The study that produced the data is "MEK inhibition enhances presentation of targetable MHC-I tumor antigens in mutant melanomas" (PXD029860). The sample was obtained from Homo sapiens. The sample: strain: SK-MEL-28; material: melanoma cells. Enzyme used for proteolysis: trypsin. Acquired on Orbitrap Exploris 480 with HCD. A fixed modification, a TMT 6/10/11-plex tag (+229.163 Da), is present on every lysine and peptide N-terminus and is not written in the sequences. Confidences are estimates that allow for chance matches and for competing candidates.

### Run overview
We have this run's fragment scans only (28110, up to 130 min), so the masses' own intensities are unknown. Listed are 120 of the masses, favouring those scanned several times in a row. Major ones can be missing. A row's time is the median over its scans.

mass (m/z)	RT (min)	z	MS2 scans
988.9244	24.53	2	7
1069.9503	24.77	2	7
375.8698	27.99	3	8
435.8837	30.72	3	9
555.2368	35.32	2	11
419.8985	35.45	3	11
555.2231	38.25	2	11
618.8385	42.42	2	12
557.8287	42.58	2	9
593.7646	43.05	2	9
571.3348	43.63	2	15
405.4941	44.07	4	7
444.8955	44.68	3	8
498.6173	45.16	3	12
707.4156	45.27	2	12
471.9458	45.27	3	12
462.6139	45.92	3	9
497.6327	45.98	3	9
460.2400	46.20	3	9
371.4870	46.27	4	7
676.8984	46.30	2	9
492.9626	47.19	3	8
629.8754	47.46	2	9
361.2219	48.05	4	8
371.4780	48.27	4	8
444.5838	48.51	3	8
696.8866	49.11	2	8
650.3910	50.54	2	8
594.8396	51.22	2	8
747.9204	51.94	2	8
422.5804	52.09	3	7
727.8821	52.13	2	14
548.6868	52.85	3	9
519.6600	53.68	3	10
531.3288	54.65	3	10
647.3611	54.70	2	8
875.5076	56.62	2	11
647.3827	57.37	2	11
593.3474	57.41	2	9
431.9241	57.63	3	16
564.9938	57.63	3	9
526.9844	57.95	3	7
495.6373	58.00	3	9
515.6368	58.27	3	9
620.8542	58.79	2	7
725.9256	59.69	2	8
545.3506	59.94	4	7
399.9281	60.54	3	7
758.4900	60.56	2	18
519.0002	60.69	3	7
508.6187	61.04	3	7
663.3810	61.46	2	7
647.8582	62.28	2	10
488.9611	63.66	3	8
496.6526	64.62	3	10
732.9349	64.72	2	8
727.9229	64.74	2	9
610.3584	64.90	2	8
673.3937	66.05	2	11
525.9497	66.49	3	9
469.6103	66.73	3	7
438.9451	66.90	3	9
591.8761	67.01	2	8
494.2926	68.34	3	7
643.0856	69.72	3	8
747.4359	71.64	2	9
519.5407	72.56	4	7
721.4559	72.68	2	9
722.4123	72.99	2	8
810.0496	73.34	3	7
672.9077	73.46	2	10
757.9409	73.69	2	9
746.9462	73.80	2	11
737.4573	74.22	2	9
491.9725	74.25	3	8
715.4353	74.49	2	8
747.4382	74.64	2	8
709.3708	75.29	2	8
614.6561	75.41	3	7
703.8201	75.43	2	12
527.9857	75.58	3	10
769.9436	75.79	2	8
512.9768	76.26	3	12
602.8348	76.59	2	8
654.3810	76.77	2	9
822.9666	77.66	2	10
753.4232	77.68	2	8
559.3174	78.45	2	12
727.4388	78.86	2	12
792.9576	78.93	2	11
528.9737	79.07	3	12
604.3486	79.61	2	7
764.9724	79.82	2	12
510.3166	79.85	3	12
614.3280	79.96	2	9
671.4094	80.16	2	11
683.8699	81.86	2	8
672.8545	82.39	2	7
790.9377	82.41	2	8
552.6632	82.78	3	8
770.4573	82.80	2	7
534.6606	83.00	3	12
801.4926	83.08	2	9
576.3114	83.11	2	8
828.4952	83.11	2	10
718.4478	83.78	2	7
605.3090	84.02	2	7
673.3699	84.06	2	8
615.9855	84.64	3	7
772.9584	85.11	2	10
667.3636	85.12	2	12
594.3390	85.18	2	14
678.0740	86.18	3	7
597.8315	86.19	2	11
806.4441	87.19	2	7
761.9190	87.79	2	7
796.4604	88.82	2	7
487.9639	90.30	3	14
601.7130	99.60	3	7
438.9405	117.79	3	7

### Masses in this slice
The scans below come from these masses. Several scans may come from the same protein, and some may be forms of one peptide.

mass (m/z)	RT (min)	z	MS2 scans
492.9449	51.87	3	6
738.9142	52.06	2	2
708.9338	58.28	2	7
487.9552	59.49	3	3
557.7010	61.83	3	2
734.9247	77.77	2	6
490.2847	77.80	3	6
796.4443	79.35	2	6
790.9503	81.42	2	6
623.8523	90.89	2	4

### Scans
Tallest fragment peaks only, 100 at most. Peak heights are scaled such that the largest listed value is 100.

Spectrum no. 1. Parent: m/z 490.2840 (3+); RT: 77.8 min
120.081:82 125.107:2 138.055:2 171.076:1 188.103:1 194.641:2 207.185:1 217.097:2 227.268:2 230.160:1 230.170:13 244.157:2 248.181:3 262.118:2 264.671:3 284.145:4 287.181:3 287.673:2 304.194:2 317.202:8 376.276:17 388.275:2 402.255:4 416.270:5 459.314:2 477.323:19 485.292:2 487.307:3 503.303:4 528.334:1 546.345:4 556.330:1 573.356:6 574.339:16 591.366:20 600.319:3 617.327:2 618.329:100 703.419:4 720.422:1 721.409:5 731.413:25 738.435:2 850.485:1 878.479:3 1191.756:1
Candidate: SVSDLFNTK (confidence 0.99)
Fragment ions: y1 at 376.28, y2 at 477.32, y3 at 591.37, y4 at 738.44, b1 at 317.20, b2 at 416.27, b3 at 503.30, b4 at 618.33, b5 at 731.41, b6 at 878.48, y2-H2O at 459.31, y2-H2O++ at 230.16, y3-H2O at 573.36, y3-NH3 at 574.34, y3-H2O++ at 287.18, y3-NH3++ at 287.67, y4-H2O at 720.42, y4-NH3 at 721.41, b3-H2O at 485.29, b4-H2O at 600.32, a2 at 388.28, a5 at 703.42, a6 at 850.49, int FN at 262.12, imm F at 120.08, whole tag at 230.17

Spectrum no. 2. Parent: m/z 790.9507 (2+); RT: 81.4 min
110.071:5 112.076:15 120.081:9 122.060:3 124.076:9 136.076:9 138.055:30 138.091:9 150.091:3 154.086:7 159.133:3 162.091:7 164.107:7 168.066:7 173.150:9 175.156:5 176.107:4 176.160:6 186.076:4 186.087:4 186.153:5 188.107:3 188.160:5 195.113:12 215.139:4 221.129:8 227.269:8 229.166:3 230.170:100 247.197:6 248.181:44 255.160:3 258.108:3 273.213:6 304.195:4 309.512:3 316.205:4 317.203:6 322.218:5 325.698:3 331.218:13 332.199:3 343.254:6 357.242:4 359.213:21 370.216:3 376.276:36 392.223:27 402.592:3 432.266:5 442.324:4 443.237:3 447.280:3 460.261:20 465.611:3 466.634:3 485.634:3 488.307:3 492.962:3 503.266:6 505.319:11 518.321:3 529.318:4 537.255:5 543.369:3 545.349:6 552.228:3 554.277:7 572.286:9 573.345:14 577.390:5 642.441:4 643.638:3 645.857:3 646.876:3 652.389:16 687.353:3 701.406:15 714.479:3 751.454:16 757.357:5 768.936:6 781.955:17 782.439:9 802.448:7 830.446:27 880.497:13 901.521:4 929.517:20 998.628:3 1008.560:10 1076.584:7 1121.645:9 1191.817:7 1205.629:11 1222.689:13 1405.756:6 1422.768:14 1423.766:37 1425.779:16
Candidate: ETLQEVFEK (confidence 0.99)
Fragment ions: y1 at 376.28, y2 at 505.32, y3 at 652.39, y4 at 751.45, y5 at 880.50, y6 at 1008.56, y7 at 1121.65, y8 at 1222.69, b1 at 359.21, b2 at 460.26, b3 at 573.35, b4 at 701.41, b5 at 830.45, b6 at 929.52, b7 at 1076.58, b8 at 1205.63, a1 at 331.22, a2 at 432.27, a3 at 545.35, a5 at 802.45, a6 at 901.52, p-NH3++ at 782.44, imm F at 120.08, whole tag at 230.17

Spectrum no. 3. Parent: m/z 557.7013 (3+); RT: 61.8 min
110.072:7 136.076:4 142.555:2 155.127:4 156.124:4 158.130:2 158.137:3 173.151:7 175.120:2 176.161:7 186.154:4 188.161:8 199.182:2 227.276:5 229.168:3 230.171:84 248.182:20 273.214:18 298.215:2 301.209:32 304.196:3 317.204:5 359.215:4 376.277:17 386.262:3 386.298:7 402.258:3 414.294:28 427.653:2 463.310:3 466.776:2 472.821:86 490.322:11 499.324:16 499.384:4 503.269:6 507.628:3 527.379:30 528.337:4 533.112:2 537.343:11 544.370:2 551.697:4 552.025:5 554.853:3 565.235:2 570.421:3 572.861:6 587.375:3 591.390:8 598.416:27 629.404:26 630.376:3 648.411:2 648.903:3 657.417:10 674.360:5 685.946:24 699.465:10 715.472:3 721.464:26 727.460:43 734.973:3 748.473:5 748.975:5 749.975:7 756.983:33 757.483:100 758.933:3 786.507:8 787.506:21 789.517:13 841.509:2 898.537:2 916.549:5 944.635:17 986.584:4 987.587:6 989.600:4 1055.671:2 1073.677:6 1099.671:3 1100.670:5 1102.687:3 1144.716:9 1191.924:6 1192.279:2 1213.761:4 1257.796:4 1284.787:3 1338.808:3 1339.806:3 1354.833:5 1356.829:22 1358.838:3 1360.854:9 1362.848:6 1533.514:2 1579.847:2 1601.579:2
Candidate: AILAEPKNK (confidence 0.99)
Fragment ions: y1 at 376.28, y2 at 490.32, y4 at 944.64, y4++ at 472.82, y5 at 1073.68, y5++ at 537.34, y6 at 1144.72, y6++ at 572.86, y7 at 1257.80, y7++ at 629.40, y8++ at 685.95, b1 at 301.21, b2 at 414.29, b3 at 527.38, b4 at 598.42, b5 at 727.46, b7++ at 591.39, b8++ at 648.41, y5-H2O at 1055.67, y5-H2O++ at 528.34, a1 at 273.21, a2 at 386.30, a3 at 499.38, a4 at 570.42, a5 at 699.47, p-H2O+++ at 551.70, p-NH3+++ at 552.03, int ILA at 298.22, whole tag at 230.17

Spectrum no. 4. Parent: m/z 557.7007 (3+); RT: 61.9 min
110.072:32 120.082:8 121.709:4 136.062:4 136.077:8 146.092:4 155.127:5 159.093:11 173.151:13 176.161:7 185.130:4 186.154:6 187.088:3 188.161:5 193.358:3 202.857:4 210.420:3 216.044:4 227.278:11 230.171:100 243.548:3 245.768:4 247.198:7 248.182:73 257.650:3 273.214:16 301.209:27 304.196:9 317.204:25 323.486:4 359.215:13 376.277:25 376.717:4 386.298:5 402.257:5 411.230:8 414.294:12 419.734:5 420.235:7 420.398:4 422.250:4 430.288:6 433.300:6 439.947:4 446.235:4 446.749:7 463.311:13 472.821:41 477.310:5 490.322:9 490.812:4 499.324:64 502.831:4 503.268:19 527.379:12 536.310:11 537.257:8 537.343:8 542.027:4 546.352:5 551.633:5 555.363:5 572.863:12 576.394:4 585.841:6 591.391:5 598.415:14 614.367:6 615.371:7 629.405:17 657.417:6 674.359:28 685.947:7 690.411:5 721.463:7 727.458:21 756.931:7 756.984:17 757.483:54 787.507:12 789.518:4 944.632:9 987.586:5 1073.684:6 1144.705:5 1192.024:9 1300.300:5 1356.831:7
Same precursor as scan 3 and at about the same time. Shared peaks include scan 3's y4, y4++, y5, y5++, y6, y6++, y7++ and y8++.
Candidate: AILAEPKNK (confidence 0.99)
Fragment ions: y1 at 376.28, y2 at 490.32, y4 at 944.63, y4++ at 472.82, y5 at 1073.68, y5++ at 537.34, y6 at 1144.71, y6++ at 572.86, y7++ at 629.41, y8++ at 685.95, b1 at 301.21, b2 at 414.29, b3 at 527.38, b4 at 598.42, b5 at 727.46, b7++ at 591.39, a1 at 273.21, a2 at 386.30, whole tag at 230.17

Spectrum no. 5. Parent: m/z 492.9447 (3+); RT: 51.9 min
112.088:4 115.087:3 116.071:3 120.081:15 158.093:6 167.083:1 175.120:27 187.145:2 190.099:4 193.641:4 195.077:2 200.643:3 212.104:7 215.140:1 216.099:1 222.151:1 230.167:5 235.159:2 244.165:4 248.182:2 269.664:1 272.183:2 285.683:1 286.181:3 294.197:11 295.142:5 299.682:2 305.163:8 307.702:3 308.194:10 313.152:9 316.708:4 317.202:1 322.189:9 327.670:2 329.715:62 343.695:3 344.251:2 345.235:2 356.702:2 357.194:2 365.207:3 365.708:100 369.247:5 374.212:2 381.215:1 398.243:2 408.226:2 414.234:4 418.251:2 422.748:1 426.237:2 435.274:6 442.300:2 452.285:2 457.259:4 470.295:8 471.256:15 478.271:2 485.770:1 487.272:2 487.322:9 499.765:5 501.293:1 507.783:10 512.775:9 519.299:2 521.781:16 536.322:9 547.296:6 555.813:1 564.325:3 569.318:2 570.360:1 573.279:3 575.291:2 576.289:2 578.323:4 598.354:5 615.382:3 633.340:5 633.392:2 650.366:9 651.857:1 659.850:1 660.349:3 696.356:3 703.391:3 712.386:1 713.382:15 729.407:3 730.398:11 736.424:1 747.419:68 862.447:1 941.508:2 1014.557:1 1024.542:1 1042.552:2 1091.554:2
Candidate: RTQDPNTIFR (confidence 0.99)
Fragment ions: y1 at 175.12, y2 at 322.19, y3 at 435.27, y4 at 536.32, y5 at 650.37, y6 at 747.42, y6++ at 374.21, y7 at 862.45, y9 at 1091.55, b1++ at 193.64, b2 at 487.32, b2++ at 244.17, b3 at 615.38, b3++ at 308.19, b4++ at 365.71, b5++ at 414.23, b6 at 941.51, b6++ at 471.26, b7 at 1042.55, b7++ at 521.78, b8++ at 578.32, b9++ at 651.86, y1-NH3 at 158.09, y2-NH3 at 305.16, y3-NH3 at 418.25, y4-NH3 at 519.30, y5-NH3 at 633.34, y6-H2O at 729.41, y6-H2O++ at 365.21, b2-NH3 at 470.30, b2-H2O++ at 235.16, b3-NH3 at 598.35, b3-NH3++ at 299.68, b4-NH3 at 713.38, b4-H2O++ at 356.70, b4-NH3++ at 357.19, b7-H2O at 1024.54, b7-H2O++ at 512.78, b8-H2O++ at 569.32, a7 at 1014.56, p-NH3+++ at 487.27, int TI-CO at 187.15, int PN at 212.10, int TI at 215.14, int NT at 216.10, int PNT-H2O at 295.14, int PNT at 313.15, int PNTI at 426.24, imm R-NH3 at 112.09, imm F at 120.08

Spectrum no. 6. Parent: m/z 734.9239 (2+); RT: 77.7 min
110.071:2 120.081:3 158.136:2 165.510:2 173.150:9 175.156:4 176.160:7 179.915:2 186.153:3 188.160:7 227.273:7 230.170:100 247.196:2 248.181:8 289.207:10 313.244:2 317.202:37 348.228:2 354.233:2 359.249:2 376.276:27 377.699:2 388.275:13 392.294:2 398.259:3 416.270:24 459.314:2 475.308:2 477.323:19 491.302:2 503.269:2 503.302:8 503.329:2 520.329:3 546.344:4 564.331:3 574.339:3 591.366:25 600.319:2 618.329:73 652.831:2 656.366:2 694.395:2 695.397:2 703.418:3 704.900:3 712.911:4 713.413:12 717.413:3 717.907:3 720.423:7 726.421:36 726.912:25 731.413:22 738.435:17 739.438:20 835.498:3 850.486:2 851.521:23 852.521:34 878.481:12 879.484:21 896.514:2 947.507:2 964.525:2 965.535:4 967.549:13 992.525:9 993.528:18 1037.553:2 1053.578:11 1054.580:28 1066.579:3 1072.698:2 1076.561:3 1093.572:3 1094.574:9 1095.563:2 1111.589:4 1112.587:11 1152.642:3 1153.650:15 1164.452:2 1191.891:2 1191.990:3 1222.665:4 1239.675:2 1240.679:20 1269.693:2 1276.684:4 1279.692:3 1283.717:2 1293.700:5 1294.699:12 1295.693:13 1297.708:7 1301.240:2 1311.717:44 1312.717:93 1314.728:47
Same neutral mass as scan 1, in a different charge state and at about the same time. Recurring here: scan 1's b3, b4, b5, b6, y1, y2, y3 and y4.
Candidate: SVSDLFNTK (confidence 0.99)
Fragment ions: y1 at 376.28, y2 at 477.32, y3 at 591.37, y4 at 738.44, y5 at 851.52, y7 at 1053.58, y8 at 1152.64, b1 at 317.20, b2 at 416.27, b3 at 503.30, b4 at 618.33, b5 at 731.41, b6 at 878.48, b7 at 992.53, b8 at 1093.57, y1-NH3 at 359.25, y2-H2O at 459.31, y3-NH3 at 574.34, y4-H2O at 720.42, b2-H2O at 398.26, b4-H2O at 600.32, a1 at 289.21, a2 at 388.28, a3 at 475.31, a5 at 703.42, a6 at 850.49, a7 at 964.53, imm F at 120.08, whole tag at 230.17

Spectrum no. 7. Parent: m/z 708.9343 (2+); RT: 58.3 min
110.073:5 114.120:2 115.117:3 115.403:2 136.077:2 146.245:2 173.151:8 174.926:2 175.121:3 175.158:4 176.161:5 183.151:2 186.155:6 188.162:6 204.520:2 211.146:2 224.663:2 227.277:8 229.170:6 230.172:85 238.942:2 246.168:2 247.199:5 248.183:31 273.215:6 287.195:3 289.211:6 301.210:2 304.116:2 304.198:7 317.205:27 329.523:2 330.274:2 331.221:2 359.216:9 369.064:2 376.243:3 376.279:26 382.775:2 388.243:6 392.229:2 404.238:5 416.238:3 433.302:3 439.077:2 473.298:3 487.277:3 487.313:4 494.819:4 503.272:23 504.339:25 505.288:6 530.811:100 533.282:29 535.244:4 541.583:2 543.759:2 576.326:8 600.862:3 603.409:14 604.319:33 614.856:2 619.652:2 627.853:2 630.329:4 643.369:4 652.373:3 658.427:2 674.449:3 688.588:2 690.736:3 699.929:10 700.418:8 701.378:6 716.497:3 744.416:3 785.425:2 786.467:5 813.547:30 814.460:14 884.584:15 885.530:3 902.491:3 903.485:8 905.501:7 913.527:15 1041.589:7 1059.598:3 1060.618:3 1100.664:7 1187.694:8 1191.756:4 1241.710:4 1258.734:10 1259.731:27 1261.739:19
Candidate: SSEAPLVQK (confidence 0.99)
Fragment ions: y1 at 376.28, y2 at 504.34, y3 at 603.41, y4 at 716.50, y5 at 813.55, y6 at 884.58, y8 at 1100.66, b1 at 317.21, b2 at 404.24, b3 at 533.28, b4 at 604.32, b5 at 701.38, b6 at 814.46, b7 at 913.53, b8 at 1041.59, y2-NH3 at 487.31, a1 at 289.21, a2 at 376.24, a3 at 505.29, a4 at 576.33, a6 at 786.47, a7 at 885.53, p-H2O++ at 699.93, p-NH3++ at 700.42, whole tag at 230.17

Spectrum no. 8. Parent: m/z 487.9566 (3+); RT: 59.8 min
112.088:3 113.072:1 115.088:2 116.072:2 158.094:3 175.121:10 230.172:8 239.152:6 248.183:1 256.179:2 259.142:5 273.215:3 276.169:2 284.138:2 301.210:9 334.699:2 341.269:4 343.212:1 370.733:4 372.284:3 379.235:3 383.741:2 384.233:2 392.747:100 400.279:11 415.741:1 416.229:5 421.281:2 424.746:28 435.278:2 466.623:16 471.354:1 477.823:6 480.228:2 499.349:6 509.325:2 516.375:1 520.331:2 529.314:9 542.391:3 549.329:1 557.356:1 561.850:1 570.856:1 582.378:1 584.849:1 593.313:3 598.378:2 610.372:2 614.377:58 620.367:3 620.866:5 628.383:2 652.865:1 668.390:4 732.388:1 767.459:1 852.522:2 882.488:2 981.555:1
Candidate: AVVDVRIGM[Oxidation]TR (confidence 0.99)
Fragment ions: y1 at 175.12, y2 at 276.17, y4 at 480.23, y5 at 593.31, y7++ at 424.75, b1 at 301.21, b2 at 400.28, b3 at 499.35, b4 at 614.38, b6++ at 435.28, b8++ at 520.33, y1-NH3 at 158.09, y2-NH3 at 259.14, y5-CH4SO at 529.31, y6-NH3 at 732.39, y7-CH4SO++ at 392.75, y7-H2O++ at 415.74, y7-NH3++ at 416.23, b6-NH3 at 852.52, b9-H2O++ at 584.85, a1 at 273.22, a2 at 372.28, a3 at 471.35, p-CH4SO+++ at 466.62, int VR at 256.18, imm R-NH3 at 112.09, whole tag at 230.17

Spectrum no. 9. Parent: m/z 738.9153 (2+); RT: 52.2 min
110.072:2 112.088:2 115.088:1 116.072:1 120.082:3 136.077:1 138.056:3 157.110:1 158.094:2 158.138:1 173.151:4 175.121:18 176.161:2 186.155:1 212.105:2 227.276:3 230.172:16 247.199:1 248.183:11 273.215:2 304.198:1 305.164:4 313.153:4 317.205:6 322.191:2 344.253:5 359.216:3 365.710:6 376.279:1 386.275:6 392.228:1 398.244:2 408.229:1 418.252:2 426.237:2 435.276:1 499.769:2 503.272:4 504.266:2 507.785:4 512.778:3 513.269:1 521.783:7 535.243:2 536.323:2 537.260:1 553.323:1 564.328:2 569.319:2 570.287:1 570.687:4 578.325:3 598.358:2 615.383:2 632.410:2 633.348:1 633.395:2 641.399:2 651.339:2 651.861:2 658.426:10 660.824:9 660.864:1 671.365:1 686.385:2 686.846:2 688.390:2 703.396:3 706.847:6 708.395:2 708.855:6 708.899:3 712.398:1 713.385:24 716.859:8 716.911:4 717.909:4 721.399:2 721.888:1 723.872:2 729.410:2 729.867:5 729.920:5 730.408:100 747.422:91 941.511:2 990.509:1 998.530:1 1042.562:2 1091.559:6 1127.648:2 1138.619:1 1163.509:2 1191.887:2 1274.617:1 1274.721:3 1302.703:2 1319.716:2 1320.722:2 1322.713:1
Same neutral mass as scan 5, in a different charge state and at about the same time. Recurring here: scan 5's b8++, b9++, y1, y2, y3, y4, y6 and y9.
Candidate: RTQDPNTIFR (confidence 0.99)
Fragment ions: y1 at 175.12, y2 at 322.19, y3 at 435.28, y4 at 536.32, y6 at 747.42, y8 at 990.51, y9 at 1091.56, b1 at 386.28, b3 at 615.38, b4 at 730.41, b6 at 941.51, b7 at 1042.56, b7++ at 521.78, b8++ at 578.33, b9 at 1302.70, b9++ at 651.86, y1-H2O at 157.11, y1-NH3 at 158.09, y2-NH3 at 305.16, y3-NH3 at 418.25, y5-NH3 at 633.35, y6-H2O at 729.41, b3-NH3 at 598.36, b4-H2O at 712.40, b4-NH3 at 713.39, b7-H2O++ at 512.78, b7-NH3++ at 513.27, b8-NH3 at 1138.62, b8-H2O++ at 569.32, a9 at 1274.72, int PN at 212.11, int PNT at 313.15, int PNTI at 426.24, imm R-NH3 at 112.09, imm F at 120.08, whole tag at 230.17

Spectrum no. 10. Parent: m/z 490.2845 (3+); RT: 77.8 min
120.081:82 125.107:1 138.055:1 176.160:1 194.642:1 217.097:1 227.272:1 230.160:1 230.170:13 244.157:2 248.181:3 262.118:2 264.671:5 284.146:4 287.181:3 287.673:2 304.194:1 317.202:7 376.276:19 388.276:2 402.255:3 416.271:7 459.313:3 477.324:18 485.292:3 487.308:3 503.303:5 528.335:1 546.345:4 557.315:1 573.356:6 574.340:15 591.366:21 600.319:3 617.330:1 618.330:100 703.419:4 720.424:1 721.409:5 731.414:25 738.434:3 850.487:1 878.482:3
The same precursor as scan 1 and at about the same time. The peaks in common include that scan's b3, b4, b5, b6, y1, y2, y3 and y4.
Candidate: SVSDLFNTK (confidence 0.99)
Fragment ions: y1 at 376.28, y2 at 477.32, y3 at 591.37, y4 at 738.43, b1 at 317.20, b2 at 416.27, b3 at 503.30, b4 at 618.33, b5 at 731.41, b6 at 878.48, y2-H2O at 459.31, y2-H2O++ at 230.16, y3-H2O at 573.36, y3-NH3 at 574.34, y3-H2O++ at 287.18, y3-NH3++ at 287.67, y4-H2O at 720.42, y4-NH3 at 721.41, b3-H2O at 485.29, b4-H2O at 600.32, a2 at 388.28, a5 at 703.42, a6 at 850.49, int FN at 262.12, imm F at 120.08, whole tag at 230.17

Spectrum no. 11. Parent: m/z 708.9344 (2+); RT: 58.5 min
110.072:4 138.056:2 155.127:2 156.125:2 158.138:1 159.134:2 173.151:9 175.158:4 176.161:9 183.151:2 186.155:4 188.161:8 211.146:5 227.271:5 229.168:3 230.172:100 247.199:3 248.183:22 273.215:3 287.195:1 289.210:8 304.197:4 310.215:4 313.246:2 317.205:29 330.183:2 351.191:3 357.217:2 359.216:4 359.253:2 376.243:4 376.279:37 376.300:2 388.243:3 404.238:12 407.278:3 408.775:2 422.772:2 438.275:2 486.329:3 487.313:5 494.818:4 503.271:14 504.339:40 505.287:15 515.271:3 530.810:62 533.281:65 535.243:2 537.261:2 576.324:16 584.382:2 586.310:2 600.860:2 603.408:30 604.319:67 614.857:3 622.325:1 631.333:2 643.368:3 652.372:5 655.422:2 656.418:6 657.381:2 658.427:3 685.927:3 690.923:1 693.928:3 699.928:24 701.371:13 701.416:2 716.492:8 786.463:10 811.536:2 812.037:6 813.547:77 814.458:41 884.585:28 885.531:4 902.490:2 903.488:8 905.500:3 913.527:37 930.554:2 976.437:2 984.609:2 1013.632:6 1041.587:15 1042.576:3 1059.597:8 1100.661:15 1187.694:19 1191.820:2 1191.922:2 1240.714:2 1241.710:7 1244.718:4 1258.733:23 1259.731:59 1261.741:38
The same precursor as scan 7 and at about the same time. Shared peaks include that scan's b8, y1, y2, y3, y4, y5, y6 and y8.
Candidate: SSEAPLVQK (confidence 0.99)
Fragment ions: y1 at 376.28, y2 at 504.34, y3 at 603.41, y4 at 716.49, y5 at 813.55, y5++ at 407.28, y6 at 884.59, y7 at 1013.63, y8 at 1100.66, b1 at 317.21, b2 at 404.24, b3 at 533.28, b4 at 604.32, b5 at 701.37, b6 at 814.46, b7 at 913.53, b8 at 1041.59, y1-NH3 at 359.25, y2-H2O at 486.33, y2-NH3 at 487.31, b3-H2O at 515.27, b4-H2O at 586.31, a1 at 289.21, a2 at 376.24, a3 at 505.29, a4 at 576.32, a6 at 786.46, a7 at 885.53, p-H2O++ at 699.93, int PL-CO at 183.15, int PL at 211.15, int PLV at 310.22, int PLVQ at 438.28, whole tag at 230.17

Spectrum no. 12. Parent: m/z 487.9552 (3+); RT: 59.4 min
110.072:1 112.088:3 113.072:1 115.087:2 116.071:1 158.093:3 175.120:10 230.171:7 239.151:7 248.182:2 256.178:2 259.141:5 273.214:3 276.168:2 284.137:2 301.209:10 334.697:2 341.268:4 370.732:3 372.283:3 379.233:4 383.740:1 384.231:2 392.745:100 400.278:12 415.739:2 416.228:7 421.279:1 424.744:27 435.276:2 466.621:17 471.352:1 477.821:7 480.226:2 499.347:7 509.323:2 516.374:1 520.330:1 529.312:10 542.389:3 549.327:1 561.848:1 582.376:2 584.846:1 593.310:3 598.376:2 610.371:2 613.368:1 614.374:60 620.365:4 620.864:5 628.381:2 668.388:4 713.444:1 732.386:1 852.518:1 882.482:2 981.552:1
Same precursor as scan 8 and at about the same time. Shared peaks include scan 8's b4, b6++, b8++, y1, y2, y4, y5 and y7++.
Candidate: AVVDVRIGM[Oxidation]TR (confidence 0.99)
Fragment ions: y1 at 175.12, y2 at 276.17, y4 at 480.23, y5 at 593.31, y7++ at 424.74, b1 at 301.21, b2 at 400.28, b3 at 499.35, b4 at 614.37, b5 at 713.44, b6++ at 435.28, b8++ at 520.33, y1-NH3 at 158.09, y2-NH3 at 259.14, y5-CH4SO at 529.31, y6-NH3 at 732.39, y7-CH4SO++ at 392.75, y7-H2O++ at 415.74, y7-NH3++ at 416.23, b6-NH3 at 852.52, b9-H2O++ at 584.85, a1 at 273.21, a2 at 372.28, a3 at 471.35, p-CH4SO+++ at 466.62, int VR at 256.18, imm R-NH3 at 112.09, whole tag at 230.17

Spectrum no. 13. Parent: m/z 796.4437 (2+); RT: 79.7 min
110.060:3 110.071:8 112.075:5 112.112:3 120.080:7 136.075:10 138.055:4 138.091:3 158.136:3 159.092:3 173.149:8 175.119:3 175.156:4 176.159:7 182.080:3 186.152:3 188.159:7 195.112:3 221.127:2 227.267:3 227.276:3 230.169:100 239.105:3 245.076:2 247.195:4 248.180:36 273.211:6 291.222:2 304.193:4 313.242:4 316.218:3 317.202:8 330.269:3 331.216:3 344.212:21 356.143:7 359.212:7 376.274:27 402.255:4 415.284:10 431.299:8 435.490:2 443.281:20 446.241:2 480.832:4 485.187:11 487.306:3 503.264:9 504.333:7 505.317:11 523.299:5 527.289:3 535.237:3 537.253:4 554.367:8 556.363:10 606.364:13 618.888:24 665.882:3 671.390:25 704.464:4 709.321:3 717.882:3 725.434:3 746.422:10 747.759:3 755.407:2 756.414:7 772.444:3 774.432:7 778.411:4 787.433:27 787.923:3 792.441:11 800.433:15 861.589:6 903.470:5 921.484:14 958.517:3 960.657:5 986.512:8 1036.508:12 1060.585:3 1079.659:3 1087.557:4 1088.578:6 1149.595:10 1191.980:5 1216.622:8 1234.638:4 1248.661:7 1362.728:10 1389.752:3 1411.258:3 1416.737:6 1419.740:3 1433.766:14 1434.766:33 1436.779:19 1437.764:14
Candidate: NVIDEWTEK (confidence 0.99)
Fragment ions: y1 at 376.27, y2 at 505.32, y3 at 606.36, y4 at 792.44, y5 at 921.48, y6 at 1036.51, y7 at 1149.60, y8 at 1248.66, b1 at 344.21, b2 at 443.28, b3 at 556.36, b4 at 671.39, b5 at 800.43, b6 at 986.51, b7 at 1087.56, y2-H2O at 487.31, y4-H2O at 774.43, y5-H2O at 903.47, a1 at 316.22, a2 at 415.28, a6 at 958.52, p-H2O++ at 787.43, p-NH3++ at 787.92, imm W at 159.09, whole tag at 230.17

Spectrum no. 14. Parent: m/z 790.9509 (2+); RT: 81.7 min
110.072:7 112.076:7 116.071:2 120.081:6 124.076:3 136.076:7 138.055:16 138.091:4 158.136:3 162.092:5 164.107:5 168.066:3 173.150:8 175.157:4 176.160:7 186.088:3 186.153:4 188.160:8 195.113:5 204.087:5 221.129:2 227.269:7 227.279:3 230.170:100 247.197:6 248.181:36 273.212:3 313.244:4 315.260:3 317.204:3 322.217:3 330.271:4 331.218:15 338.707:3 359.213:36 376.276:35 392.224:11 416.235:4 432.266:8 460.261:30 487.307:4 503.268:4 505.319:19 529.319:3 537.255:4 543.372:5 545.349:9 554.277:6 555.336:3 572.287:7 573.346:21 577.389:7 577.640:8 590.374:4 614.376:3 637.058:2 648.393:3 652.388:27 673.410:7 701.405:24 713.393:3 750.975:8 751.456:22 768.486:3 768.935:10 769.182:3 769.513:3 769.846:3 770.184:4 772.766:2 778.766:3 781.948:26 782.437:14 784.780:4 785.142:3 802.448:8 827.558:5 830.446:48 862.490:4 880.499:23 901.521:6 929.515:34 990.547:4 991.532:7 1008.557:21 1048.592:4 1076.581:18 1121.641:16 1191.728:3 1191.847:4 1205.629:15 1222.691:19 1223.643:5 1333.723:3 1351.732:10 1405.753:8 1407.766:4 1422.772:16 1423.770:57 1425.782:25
The same precursor as scan 2 and at about the same time. Shared peaks include scan 2's y1, y2, y3, y4, y5, y6, y7 and y8.
Candidate: ETLQEVFEK (confidence 0.99)
Fragment ions: y1 at 376.28, y2 at 505.32, y3 at 652.39, y4 at 751.46, y5 at 880.50, y6 at 1008.56, y7 at 1121.64, y8 at 1222.69, b1 at 359.21, b2 at 460.26, b3 at 573.35, b4 at 701.41, b5 at 830.45, b6 at 929.52, b7 at 1076.58, b8 at 1205.63, y2-H2O at 487.31, y5-H2O at 862.49, y6-H2O at 990.55, y6-NH3 at 991.53, b3-H2O at 555.34, a1 at 331.22, a2 at 432.27, a3 at 545.35, a4 at 673.41, a5 at 802.45, a6 at 901.52, a7 at 1048.59, p-H2O++ at 781.95, p-NH3++ at 782.44, imm F at 120.08, whole tag at 230.17

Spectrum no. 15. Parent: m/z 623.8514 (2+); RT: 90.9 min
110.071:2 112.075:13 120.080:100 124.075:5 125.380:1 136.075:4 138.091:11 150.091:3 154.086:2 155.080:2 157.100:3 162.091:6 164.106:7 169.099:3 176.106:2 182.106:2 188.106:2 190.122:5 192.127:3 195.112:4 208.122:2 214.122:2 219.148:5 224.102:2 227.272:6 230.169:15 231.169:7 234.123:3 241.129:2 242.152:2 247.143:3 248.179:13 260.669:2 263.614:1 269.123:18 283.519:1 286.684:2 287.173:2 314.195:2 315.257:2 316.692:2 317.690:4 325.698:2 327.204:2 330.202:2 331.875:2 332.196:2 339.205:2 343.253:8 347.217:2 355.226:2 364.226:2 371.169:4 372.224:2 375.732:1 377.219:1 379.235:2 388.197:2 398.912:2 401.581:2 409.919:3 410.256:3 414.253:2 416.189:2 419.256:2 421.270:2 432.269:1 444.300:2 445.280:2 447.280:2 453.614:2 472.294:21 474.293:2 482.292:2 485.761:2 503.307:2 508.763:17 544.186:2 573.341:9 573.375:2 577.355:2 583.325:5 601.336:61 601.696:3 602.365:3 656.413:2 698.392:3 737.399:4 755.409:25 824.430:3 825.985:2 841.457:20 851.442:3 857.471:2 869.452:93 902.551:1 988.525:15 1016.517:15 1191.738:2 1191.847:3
Candidate: LEEPGNFVL (confidence 0.99)
Fragment ions: y2 at 231.17, b1 at 343.25, b2 at 472.29, b3 at 601.34, b4 at 698.39, b5 at 755.41, b6 at 869.45, b7 at 1016.52, b3-H2O at 583.33, b5-H2O at 737.40, b6-H2O at 851.44, a1 at 315.26, a2 at 444.30, a3 at 573.34, a6 at 841.46, a7 at 988.53, int PG at 155.08, int FV-CO at 219.15, int FV at 247.14, int PGN at 269.12, int PGNF at 416.19, imm F at 120.08, whole tag at 230.17

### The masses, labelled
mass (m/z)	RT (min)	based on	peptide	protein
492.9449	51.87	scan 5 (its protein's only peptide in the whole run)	RTQDPNTIFR	RASA3 (rests on one peptide)
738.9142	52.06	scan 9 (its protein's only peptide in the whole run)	RTQDPNTIFR	RASA3 (rests on one peptide)
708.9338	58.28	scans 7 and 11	SSEAPLVQK	SYNE2
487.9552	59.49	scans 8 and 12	AVVDVRIGM[Oxidation]TR	NCL
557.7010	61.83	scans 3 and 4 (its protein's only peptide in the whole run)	AILAEPKNK	RBM45 (rests on one peptide)
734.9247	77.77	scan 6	SVSDLFNTK	SYNE2
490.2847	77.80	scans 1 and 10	SVSDLFNTK	SYNE2
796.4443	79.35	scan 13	NVIDEWTEK	SYNE2
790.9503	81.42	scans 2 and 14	ETLQEVFEK	NCL
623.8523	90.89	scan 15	LEEPGNFVL	SYNE2

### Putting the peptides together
- Scans 1, 6, 7, 10, 11, 13 and 15: 4 peptides of Nesprin-2 (SYNE2, Q8WXH0). These scans cover residues 1278-1286, 1656-1664, 1820-1828 and 2106-2114 of its 6885 residues.
- Scans 2, 8, 12 and 14: 2 peptides of Nucleolin (NCL, P19338). These scans cover residues 337-347 and 500-508 of its 710 residues.